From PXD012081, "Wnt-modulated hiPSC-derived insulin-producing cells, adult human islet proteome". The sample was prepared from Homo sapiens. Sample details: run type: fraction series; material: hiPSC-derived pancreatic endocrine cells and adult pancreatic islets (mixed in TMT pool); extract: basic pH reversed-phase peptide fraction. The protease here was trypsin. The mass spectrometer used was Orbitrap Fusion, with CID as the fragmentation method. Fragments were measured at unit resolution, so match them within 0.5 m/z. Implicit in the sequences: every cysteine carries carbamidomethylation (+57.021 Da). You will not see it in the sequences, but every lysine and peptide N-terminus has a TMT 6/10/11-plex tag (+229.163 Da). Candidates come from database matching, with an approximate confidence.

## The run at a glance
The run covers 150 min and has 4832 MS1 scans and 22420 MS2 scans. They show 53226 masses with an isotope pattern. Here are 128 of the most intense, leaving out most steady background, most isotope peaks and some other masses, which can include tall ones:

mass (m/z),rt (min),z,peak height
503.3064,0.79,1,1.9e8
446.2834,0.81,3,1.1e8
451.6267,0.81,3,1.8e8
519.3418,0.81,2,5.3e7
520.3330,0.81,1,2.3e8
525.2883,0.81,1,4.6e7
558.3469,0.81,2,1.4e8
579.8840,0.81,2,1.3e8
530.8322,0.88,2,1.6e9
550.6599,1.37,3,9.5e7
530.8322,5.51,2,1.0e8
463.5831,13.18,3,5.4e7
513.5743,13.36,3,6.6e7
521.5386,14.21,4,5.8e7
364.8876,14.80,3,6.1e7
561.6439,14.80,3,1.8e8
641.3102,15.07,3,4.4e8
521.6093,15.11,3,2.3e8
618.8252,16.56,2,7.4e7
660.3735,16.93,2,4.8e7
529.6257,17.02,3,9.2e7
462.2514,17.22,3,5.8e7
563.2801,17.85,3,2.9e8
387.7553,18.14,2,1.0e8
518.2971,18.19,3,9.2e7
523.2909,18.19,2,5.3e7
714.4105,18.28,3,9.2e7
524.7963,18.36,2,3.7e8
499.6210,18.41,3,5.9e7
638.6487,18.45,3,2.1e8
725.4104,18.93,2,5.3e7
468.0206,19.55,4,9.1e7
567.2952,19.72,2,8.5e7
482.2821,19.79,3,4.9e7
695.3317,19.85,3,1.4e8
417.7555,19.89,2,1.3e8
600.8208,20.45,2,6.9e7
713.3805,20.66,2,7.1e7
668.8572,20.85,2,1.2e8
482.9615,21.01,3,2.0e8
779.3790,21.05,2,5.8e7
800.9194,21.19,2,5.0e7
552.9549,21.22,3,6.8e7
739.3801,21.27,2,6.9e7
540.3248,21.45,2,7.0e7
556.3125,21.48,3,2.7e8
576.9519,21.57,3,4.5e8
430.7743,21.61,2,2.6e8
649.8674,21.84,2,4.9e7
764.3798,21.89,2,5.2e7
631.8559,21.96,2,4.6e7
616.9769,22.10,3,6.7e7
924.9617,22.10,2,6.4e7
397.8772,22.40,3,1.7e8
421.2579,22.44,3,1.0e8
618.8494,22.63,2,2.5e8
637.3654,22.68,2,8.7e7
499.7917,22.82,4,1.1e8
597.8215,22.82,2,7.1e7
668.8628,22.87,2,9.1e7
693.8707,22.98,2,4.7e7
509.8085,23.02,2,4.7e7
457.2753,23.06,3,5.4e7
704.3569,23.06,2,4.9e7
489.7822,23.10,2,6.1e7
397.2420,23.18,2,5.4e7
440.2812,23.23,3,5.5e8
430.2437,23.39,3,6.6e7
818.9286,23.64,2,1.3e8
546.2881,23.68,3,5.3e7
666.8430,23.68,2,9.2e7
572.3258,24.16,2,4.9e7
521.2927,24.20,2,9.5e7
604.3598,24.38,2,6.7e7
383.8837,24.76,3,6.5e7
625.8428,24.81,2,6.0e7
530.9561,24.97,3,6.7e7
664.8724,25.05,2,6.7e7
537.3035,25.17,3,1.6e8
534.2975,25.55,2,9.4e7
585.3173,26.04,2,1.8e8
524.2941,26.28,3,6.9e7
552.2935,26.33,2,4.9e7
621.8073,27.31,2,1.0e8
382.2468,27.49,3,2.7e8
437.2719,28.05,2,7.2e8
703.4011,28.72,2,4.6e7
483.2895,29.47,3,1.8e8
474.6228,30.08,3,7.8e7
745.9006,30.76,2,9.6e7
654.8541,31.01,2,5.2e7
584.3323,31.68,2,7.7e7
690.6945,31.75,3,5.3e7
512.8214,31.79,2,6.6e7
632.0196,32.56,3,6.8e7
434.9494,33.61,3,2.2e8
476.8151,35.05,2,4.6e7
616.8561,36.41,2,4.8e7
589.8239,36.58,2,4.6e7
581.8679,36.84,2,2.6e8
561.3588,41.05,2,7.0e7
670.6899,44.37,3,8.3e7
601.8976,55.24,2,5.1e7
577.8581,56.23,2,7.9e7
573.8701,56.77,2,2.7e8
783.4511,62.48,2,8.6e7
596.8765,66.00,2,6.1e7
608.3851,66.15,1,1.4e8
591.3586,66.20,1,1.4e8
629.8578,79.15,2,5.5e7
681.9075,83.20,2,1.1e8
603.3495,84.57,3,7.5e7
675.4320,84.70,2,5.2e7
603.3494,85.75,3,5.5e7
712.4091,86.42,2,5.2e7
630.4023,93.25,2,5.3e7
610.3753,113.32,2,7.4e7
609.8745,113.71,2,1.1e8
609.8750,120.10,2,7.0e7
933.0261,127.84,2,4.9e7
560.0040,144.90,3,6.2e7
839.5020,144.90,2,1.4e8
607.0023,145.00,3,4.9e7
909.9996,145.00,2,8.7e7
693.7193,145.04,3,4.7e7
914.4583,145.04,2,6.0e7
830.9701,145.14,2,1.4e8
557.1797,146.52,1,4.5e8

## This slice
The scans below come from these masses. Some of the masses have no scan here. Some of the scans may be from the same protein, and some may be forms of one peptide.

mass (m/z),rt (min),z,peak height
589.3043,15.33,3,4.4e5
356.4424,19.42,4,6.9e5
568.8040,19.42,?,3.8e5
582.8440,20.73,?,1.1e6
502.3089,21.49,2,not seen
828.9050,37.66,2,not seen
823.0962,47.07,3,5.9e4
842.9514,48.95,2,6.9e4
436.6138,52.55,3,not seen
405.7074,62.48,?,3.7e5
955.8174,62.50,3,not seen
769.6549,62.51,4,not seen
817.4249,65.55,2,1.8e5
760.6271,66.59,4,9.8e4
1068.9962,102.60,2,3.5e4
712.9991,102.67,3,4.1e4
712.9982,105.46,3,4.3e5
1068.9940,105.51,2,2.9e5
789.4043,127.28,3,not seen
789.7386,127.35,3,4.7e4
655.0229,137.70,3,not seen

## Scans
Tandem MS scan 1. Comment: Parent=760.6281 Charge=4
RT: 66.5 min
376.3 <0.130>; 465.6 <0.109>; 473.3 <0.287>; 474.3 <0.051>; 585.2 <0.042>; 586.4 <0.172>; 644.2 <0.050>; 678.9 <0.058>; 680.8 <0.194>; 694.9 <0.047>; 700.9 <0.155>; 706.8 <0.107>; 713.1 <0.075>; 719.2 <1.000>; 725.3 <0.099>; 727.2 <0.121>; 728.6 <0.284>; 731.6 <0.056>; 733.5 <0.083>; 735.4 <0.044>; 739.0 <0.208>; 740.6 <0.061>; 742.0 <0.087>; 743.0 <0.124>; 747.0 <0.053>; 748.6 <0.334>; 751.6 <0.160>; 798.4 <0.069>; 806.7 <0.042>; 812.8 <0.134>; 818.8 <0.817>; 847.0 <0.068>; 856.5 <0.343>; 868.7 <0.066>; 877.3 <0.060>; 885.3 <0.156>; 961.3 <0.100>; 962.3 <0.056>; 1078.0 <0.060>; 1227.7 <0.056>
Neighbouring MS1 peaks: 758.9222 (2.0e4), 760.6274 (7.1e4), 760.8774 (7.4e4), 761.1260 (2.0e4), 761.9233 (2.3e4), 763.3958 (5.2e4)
Peptide call: unknown

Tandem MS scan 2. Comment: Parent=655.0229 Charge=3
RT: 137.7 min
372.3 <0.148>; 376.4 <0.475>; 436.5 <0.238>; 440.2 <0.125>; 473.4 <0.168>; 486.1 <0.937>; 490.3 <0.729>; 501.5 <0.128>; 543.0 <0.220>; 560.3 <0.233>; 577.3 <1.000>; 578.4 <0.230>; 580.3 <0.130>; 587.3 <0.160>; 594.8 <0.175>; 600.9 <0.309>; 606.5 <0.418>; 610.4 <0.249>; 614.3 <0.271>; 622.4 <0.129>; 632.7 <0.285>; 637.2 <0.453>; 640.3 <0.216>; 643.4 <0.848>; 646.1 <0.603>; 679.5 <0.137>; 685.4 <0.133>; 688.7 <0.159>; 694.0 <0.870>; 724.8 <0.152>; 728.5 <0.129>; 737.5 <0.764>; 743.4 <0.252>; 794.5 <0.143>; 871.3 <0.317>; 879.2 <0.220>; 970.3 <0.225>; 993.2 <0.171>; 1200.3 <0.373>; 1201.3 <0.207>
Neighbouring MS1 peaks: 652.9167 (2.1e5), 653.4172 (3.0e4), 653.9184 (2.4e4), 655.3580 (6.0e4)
Peptide call: ISALEQVDDWSNK
Reliability: near certain, 99%
Protein: Golgin subfamily A member 4 (GOLGA4, Q13439)
Matched peaks: 376.4 = y1, 490.3 = y2, 577.3 = y3, 501.5 = b3, 614.3 = b4, 743.4 = b5, 372.3 = b5++, 871.3 = b6, 436.5 = b6++, 970.3 = b7, 486.1 = b7++, 1200.3 = b9, 600.9 = b9++, 694.0 = b10++, 737.5 = b11++, 794.5 = b12++, 560.3 = y3-NH3, 728.5 = b11-H2O++, 473.4 = a3 or y2-NH3, 578.4 = y3 iso1, 1201.3 = b9 iso1

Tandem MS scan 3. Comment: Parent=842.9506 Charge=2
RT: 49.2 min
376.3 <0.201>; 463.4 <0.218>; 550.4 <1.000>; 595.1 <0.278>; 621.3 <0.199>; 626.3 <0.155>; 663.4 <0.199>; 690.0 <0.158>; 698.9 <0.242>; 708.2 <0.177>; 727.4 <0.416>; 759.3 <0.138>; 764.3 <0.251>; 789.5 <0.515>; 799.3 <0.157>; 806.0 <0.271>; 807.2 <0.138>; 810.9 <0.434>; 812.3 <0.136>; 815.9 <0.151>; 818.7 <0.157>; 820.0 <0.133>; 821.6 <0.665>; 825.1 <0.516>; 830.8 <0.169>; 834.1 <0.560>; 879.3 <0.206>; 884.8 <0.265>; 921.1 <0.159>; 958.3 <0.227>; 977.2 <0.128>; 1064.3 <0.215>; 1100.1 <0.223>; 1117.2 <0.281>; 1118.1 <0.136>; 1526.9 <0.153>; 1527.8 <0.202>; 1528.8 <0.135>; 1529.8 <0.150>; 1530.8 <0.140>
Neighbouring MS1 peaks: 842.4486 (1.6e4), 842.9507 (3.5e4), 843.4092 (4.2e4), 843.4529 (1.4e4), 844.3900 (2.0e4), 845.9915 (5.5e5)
Peptide call: DFESHITSYK
Reliability: near certain, 98%
Protein: Eukaryotic translation initiation factor 3 subunit C-like protein (EIF3CL, B5ME19) (or a close relative)
Matched peaks: 376.3 = y1, 626.3 = y3, 727.4 = y4, 1064.3 = y7, 621.3 = b3, 708.2 = b4, 958.3 = b6, 834.1 = prec-H2O++

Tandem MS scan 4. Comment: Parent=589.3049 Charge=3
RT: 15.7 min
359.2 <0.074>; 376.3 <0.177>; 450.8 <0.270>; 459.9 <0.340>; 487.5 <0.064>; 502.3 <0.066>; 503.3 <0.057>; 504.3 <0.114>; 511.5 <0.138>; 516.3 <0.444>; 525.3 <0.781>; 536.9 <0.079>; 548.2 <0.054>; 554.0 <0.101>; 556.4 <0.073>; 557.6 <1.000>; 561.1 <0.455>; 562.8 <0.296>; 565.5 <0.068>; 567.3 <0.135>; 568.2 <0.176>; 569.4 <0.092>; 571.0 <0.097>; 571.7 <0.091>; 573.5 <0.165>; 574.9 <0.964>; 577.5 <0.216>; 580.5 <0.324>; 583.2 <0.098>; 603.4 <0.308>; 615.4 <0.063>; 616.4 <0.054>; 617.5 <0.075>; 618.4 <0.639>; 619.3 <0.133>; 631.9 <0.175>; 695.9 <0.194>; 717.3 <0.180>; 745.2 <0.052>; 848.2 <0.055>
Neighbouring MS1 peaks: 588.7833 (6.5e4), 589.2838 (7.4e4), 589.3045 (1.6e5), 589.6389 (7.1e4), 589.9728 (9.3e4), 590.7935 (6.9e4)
Peptide call: SHSM(+15.99)ETMVGGQK
Reliability: very likely, 90%
Close rivals: SHSMETM(+15.99)VGGQK (long shot, 5%)
Protein: Rap1 GTPase-activating protein 2 (RAP1GAP2, Q684P5)
Matched peaks for the leading candidate: 376.3 = y1, 504.3 = y2, 561.1 = y3, 618.4 = y4, 717.3 = y5, 459.9 = b6++, 525.3 = b7++, 574.9 = b8++, 603.4 = b9++, 631.9 = b10++, 695.9 = b11++, 450.8 = b6-H2O++, 516.3 = b7-H2O++, 583.2 = prec-H2O+++, 619.3 = y4 iso1

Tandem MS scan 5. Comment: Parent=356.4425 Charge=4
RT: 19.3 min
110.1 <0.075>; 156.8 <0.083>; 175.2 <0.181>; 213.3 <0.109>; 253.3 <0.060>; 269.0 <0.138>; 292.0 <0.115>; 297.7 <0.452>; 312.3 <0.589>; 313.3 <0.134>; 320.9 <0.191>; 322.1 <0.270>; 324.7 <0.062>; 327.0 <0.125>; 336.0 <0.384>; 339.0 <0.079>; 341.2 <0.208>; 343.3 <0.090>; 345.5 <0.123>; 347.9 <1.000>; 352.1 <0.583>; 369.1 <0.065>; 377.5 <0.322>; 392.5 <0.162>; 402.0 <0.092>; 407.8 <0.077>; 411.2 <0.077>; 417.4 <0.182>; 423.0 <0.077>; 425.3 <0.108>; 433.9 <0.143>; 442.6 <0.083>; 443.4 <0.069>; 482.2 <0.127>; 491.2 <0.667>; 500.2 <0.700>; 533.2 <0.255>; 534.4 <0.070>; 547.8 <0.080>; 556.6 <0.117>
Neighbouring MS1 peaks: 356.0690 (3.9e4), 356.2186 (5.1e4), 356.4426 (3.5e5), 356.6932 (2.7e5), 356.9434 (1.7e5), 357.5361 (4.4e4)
Peptide call: MGDHLTNLHR
Reliability: near certain, 99%
Protein: Ferritin light chain (FTL, P02792)
Matched peaks: 175.2 = y1, 312.3 = y2, 156.8 = y2++, 425.3 = y3, 213.3 = y3++, 320.9 = y5++, 377.5 = y6++, 297.7 = y7+++, 533.2 = b3, 392.5 = b5++, 442.6 = b6++, 500.2 = b7++, 556.6 = b8++, 433.9 = b6-H2O++, 336.0 = y8+++ or b4++, 352.1 = prec-H2O++++, 110.1 = imm(H), 534.4 = b3 iso1

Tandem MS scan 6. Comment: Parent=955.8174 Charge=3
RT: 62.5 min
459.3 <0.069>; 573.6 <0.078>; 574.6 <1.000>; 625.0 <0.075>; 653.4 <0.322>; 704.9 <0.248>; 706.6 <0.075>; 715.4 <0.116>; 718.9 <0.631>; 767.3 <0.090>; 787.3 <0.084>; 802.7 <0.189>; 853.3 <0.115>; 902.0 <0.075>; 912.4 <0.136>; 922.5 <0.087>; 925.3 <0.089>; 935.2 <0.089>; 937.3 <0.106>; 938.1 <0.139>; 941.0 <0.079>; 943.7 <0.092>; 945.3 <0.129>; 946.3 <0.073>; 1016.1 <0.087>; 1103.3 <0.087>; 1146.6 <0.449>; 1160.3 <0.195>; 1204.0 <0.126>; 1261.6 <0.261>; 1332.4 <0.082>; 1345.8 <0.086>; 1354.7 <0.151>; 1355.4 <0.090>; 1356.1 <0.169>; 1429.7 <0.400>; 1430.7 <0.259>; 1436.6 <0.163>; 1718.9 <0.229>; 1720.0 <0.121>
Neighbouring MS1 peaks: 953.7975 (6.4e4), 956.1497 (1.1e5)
Peptide call: NN(+0.98)DKTDTGMPATGSAGTQEELLR
Reliability: likely, 75%
Close rivals: N(+0.98)NDKTDTGMPATGSAGTQEELLR (long shot, 25%)
Protein: [F-actin]-monooxygenase MICAL1 (MICAL1, Q8TDZ2)
Matched peaks for the leading candidate: 787.3 = y6, 945.3 = y8, 1103.3 = y10, 1332.4 = y13, 1429.7 = y14, 715.4 = y14++, 1718.9 = y17, 1146.6 = y20++, 1204.0 = y21++, 459.3 = b2, 574.6 = b6++, 625.0 = b7++, 653.4 = b8++, 1436.6 = b9, 718.9 = b9++, 767.3 = b10++, 802.7 = b11++, 853.3 = b12++, 925.3 = b14++, 1261.6 = y12 or y22++, 946.3 = y8 iso1, 1430.7 = y14 iso1, 1720.0 = y17 iso1

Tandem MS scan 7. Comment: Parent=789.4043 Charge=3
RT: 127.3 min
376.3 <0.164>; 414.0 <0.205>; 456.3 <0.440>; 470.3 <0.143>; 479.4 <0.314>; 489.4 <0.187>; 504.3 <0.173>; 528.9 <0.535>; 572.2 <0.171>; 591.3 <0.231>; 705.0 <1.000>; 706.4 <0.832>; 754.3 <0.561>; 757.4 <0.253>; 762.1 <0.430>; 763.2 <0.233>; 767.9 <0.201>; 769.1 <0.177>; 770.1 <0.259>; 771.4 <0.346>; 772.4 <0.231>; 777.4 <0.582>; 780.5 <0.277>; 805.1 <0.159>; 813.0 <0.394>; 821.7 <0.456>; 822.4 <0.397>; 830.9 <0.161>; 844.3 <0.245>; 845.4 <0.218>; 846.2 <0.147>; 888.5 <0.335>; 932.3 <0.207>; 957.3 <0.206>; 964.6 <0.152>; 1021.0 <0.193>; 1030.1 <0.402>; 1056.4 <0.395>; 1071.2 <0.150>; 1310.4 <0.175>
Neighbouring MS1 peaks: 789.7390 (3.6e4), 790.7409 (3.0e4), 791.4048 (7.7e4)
Peptide call: ILPGSM(+15.99)IVSSDDTVDSTIDR
Reliability: very likely, 90%
Protein: Lariat debranching enzyme (DBR1, Q9UK59)
Matched peaks: 504.3 = y4, 591.3 = y5, 706.4 = y6, 805.1 = y7, 1310.4 = y12, 705.0 = y13++, 762.1 = y14++, 456.3 = b2, 844.3 = b6, 957.3 = b7, 479.4 = b7++, 1056.4 = b8, 528.9 = b8++, 572.2 = b9++, 830.9 = b14++, 888.5 = b15++, 932.3 = b16++, 1030.1 = b18-H2O++

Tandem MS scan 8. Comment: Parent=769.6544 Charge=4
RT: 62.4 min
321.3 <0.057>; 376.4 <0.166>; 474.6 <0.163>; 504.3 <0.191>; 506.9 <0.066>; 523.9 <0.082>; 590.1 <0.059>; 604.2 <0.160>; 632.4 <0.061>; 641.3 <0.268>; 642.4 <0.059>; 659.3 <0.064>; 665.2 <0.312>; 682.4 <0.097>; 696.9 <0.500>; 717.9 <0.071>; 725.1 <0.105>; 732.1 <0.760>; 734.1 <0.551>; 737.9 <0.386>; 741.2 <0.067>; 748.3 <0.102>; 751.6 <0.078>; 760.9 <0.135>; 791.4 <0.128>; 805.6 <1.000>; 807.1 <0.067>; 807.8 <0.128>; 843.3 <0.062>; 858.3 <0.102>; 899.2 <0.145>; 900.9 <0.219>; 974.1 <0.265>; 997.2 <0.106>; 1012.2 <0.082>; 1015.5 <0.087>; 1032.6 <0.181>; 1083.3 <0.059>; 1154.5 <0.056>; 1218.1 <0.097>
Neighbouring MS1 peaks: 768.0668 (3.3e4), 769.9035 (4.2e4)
Peptide call: KACEVCGQAFPSQAALEEHQK
Reliability: near certain, 99%
Protein: Sal-like protein 2 (SALL2, Q9Y467)
Matched peaks: 376.4 = y1, 504.3 = y2, 641.3 = y3, 321.3 = y3++, 506.9 = y6++, 1154.5 = y8, 734.1 = y11++, 807.8 = y12++, 843.3 = y13++, 1015.5 = y16++, 474.6 = b4++, 523.9 = b5++, 604.2 = b6++, 632.4 = b7++, 732.1 = b9++, 805.6 = b10++, 997.2 = b14++, 1032.6 = b15++, 1218.1 = b18++, 858.3 = b19+++, 900.9 = b20+++, 725.1 = y11-H2O++, 642.4 = y3 iso1

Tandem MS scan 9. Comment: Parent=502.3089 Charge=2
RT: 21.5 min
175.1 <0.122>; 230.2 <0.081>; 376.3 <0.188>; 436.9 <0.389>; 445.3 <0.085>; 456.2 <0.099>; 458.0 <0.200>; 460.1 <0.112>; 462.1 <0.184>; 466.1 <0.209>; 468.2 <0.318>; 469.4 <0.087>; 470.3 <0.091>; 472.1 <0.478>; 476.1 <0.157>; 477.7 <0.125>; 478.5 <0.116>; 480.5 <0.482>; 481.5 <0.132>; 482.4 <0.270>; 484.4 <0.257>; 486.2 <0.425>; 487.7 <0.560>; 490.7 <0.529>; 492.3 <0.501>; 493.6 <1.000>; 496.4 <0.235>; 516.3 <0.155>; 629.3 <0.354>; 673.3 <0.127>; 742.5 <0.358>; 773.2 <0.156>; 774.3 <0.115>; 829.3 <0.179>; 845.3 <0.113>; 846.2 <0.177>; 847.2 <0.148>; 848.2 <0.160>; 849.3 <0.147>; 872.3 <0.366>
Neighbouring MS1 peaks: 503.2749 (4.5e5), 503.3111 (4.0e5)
Peptide call: TNAILSR
Reliability: near certain, 99%
Protein: Golgin subfamily A member 4 (GOLGA4, Q13439)
Matched peaks: 175.1 = y1, 673.3 = y6, 445.3 = b2, 516.3 = b3, 629.3 = b4, 742.5 = b5, 829.3 = b6, 470.3 = y4-H2O, 493.6 = prec-H2O++

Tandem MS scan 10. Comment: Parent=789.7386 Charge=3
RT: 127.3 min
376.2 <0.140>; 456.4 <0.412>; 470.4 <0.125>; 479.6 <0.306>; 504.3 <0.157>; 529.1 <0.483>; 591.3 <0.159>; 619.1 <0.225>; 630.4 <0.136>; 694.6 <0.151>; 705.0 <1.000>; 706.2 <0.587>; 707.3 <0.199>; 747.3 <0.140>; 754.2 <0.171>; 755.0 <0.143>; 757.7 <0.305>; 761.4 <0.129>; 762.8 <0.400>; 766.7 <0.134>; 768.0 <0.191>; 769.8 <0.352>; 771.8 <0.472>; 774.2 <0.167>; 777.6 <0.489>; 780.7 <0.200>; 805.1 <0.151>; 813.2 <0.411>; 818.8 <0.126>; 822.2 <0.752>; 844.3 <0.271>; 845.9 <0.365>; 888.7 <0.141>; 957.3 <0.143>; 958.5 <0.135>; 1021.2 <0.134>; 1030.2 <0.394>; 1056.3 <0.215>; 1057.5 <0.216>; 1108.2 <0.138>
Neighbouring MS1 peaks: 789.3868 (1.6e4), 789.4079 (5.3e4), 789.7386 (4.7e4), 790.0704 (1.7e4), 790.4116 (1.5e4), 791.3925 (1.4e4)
Peptide call: ILP(+15.99)GSMIVSSDDTVDSTIDR selected as M+1
Reliability: likely, 70%
Close rivals: ILPGSM(+15.99)IVSSDDTVDSTIDR selected as M+1 (long shot, 15%)
Protein: Lariat debranching enzyme (DBR1, Q9UK59)
Matched peaks for the leading candidate: 504.3 = y4, 591.3 = y5, 805.1 = y7, 1021.2 = y9, 705.0 = y13++, 456.4 = b2, 844.3 = b6, 888.7 = b15++, 822.2 = b14-H2O++, 1030.2 = b18-H2O++

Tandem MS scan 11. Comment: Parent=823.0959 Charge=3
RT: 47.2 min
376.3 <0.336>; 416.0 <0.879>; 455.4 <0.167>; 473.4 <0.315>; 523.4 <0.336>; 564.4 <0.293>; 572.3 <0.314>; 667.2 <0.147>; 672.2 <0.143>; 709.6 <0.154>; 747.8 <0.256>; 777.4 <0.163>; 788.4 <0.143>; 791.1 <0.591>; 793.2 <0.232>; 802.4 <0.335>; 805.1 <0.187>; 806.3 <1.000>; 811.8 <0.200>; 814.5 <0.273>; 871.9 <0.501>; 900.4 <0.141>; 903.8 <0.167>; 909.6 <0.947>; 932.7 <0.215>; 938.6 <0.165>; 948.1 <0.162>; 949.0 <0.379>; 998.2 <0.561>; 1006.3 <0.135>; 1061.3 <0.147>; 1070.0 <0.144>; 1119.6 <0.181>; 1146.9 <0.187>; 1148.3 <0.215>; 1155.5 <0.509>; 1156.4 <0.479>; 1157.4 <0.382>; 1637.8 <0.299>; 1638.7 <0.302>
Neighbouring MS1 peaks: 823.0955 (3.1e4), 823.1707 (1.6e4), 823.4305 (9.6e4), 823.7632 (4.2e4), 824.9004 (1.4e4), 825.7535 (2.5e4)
Peptide call: VQDCGSCVNCLDKPK
Reliability: near certain, 99%
Protein: Histone-lysine N-methyltransferase 2B (KMT2B, Q9UMN6)
Matched peaks: 376.3 = y1, 473.4 = y2, 416.0 = y3++, 667.2 = y7++, 949.0 = y12++, 1006.3 = y13++, 1070.0 = y14++, 572.3 = b3, 1637.8 = b12, 998.2 = b13++, 455.4 = y2-H2O, 1061.3 = y14-H2O++, 1638.7 = b12 iso1

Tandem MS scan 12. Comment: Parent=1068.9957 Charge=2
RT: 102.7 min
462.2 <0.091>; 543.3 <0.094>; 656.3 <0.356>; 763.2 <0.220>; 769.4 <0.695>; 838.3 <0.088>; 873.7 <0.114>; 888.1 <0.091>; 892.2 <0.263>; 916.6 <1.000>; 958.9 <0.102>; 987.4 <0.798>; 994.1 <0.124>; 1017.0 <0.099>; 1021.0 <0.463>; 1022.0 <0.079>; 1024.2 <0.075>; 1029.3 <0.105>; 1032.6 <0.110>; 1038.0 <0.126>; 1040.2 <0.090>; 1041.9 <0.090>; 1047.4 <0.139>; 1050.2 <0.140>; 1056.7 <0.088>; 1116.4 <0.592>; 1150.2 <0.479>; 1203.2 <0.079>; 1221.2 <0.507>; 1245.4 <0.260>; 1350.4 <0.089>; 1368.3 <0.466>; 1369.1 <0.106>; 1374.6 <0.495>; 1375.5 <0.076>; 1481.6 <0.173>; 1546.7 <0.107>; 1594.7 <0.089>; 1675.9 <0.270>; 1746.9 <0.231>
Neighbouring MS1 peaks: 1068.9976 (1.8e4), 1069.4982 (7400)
Peptide call: QNALLFAEEEDGEAGAED
Reliability: near certain, 99%
Protein: Neurosecretory protein VGF (VGF, O15240)
Matched peaks: 462.2 = y5, 763.2 = y8, 892.2 = y9, 1021.0 = y10, 1150.2 = y11, 1221.2 = y12, 1368.3 = y13, 1481.6 = y14, 1594.7 = y15, 543.3 = b3, 656.3 = b4, 769.4 = b5, 916.6 = b6, 987.4 = b7, 1116.4 = b8, 1245.4 = b9, 1374.6 = b10, 1546.7 = b12, 1675.9 = b13, 1746.9 = b14, 1203.2 = y12-H2O, 1350.4 = y13-H2O, 1022.0 = y10 iso1, 1375.5 = b10 iso1

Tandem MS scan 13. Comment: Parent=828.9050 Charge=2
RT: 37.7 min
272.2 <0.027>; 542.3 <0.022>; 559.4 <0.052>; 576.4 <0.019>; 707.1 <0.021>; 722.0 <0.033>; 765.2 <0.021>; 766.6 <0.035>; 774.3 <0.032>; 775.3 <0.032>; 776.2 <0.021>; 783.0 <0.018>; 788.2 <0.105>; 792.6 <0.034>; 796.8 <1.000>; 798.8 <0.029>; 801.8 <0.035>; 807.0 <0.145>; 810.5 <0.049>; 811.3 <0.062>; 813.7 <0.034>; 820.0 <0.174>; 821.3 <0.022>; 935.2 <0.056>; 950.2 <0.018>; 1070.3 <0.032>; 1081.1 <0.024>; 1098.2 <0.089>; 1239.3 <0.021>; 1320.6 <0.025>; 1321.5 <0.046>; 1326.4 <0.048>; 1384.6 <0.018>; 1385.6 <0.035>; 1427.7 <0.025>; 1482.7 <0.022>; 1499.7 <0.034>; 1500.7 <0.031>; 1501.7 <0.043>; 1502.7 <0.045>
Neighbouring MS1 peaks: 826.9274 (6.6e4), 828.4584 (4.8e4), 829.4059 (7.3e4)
Peptide call: TSGTMNNYPTWR
Reliability: near certain, 99%
Protein: [F-actin]-monooxygenase MICAL1 (MICAL1, Q8TDZ2)
Matched peaks: 722.0 = y5, 950.2 = y7, 1239.3 = y10, 1326.4 = y11, 707.1 = b5, 821.3 = b6, 935.2 = b7, 1098.2 = b8, 1482.7 = b11, 1070.3 = a8, 820.0 = prec-H2O++

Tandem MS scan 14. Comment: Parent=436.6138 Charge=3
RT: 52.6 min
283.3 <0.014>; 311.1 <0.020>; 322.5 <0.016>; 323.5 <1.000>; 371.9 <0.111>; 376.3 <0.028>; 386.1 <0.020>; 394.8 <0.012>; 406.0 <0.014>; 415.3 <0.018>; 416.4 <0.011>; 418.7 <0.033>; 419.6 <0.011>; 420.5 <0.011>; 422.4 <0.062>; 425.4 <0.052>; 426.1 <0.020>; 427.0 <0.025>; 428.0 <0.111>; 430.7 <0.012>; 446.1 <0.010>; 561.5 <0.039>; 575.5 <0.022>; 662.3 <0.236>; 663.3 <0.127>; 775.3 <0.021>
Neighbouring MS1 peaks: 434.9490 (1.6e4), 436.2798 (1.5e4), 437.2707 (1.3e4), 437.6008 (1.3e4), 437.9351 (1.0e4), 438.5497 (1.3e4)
Peptide call: no reliable match

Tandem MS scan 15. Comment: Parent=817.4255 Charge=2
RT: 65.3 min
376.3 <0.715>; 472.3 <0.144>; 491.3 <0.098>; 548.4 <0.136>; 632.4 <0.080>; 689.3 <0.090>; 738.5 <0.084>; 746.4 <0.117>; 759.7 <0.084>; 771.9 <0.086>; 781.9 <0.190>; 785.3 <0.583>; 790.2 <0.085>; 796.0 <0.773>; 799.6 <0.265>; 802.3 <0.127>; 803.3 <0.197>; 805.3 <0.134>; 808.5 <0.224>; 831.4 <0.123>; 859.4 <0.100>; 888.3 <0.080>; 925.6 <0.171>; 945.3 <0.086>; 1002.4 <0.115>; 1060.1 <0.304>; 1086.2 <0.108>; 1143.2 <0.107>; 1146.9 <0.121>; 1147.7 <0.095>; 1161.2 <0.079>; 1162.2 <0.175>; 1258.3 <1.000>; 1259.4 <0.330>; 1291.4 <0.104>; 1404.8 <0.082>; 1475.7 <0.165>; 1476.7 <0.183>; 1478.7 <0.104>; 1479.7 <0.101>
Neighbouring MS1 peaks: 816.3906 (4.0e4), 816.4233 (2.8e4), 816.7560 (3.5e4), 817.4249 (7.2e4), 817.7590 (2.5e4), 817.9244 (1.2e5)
Peptide call: LECGGGPWGN(+0.98)K
Reliability: near certain, 99%
Protein: Aldehyde dehydrogenase 1A1 (ALDH1A1, P00352)
Matched peaks: 376.3 = y1, 491.3 = y2, 548.4 = y3, 831.4 = y5, 888.3 = y6, 945.3 = y7, 1002.4 = y8, 1291.4 = y10, 472.3 = b2, 632.4 = b3, 689.3 = b4, 746.4 = b5, 803.3 = b6, 1143.2 = b9, 1258.3 = b10, 785.3 = b6-H2O, 808.5 = prec-H2O++, 1259.4 = b10 iso1

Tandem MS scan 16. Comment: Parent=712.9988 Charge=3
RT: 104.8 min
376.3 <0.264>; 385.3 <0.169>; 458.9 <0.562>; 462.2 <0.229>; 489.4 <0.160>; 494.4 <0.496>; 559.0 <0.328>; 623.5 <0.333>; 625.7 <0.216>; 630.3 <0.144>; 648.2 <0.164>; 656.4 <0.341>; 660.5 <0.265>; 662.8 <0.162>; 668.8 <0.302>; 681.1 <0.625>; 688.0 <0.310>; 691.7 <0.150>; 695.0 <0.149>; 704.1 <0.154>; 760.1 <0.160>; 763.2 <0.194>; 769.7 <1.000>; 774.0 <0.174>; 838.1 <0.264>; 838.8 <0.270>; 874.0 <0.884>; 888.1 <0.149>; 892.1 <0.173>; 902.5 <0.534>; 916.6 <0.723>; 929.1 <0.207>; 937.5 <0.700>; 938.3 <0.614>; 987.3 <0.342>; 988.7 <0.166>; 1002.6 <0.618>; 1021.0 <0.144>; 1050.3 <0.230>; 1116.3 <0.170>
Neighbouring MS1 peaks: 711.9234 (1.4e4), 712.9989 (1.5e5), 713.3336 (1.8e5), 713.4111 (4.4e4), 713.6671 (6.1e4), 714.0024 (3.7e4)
Same neutral mass as scan 12, at another charge, but 2 min later. The peaks in common include that scan's b4, b6, y5 and y8.
Peptide call: QNALLFAEEEDGEAGAED
Reliability: near certain, 99%
Protein: Neurosecretory protein VGF (VGF, O15240)
Matched peaks: 462.2 = y5, 648.2 = y7, 763.2 = y8, 656.4 = b4, 385.3 = b5++, 916.6 = b6, 623.5 = b9++, 688.0 = b10++, 774.0 = b12++, 838.8 = b13++, 874.0 = b14++, 902.5 = b15++, 1002.6 = b17++, 630.3 = y7-H2O, 929.1 = b16-H2O++

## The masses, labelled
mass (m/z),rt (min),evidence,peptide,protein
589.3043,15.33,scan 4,SHSM(+15.99)ETMVGGQK (site uncertain),RAP1GAP2
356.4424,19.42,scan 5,MGDHLTNLHR,FTL
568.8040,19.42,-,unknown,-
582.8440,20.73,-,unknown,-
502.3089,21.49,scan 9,TNAILSR,GOLGA4
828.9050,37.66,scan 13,TSGTMNNYPTWR,MICAL1
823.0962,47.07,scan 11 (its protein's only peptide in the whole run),VQDCGSCVNCLDKPK,KMT2B (rests on one peptide)
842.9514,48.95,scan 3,DFESHITSYK,EIF3CL (or a close relative)
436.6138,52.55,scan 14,unknown,-
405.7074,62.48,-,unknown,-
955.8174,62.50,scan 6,NN(+0.98)DKTDTGMPATGSAGTQEELLR (site uncertain),MICAL1
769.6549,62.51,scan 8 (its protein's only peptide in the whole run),KACEVCGQAFPSQAALEEHQK,SALL2 (rests on one peptide)
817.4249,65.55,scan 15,LECGGGPWGN(+0.98)K,ALDH1A1
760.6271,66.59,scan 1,unknown,-
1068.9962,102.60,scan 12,QNALLFAEEEDGEAGAED,VGF
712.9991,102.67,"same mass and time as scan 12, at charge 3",QNALLFAEEEDGEAGAED,VGF
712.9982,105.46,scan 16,QNALLFAEEEDGEAGAED,VGF
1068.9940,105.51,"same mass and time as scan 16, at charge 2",QNALLFAEEEDGEAGAED,VGF
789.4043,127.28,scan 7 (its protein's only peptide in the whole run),ILPGSM(+15.99)IVSSDDTVDSTIDR,DBR1 (rests on one peptide)
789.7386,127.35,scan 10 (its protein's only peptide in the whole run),ILP(+15.99)GSMIVSSDDTVDSTIDR selected as M+1 (site uncertain),DBR1 (rests on one peptide)
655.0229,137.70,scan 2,ISALEQVDDWSNK,GOLGA4

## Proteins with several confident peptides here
- Scans 2 and 9: 2 peptides of Golgin subfamily A member 4 (GOLGA4, Q13439). These scans cover residues 1243-1249 and 1429-1441 of its 2230 residues.
- Scans 6 and 13: 2 peptides of [F-actin]-monooxygenase MICAL1 (MICAL1, Q8TDZ2). These scans cover residues 494-516 and 899-910 of its 1067 residues.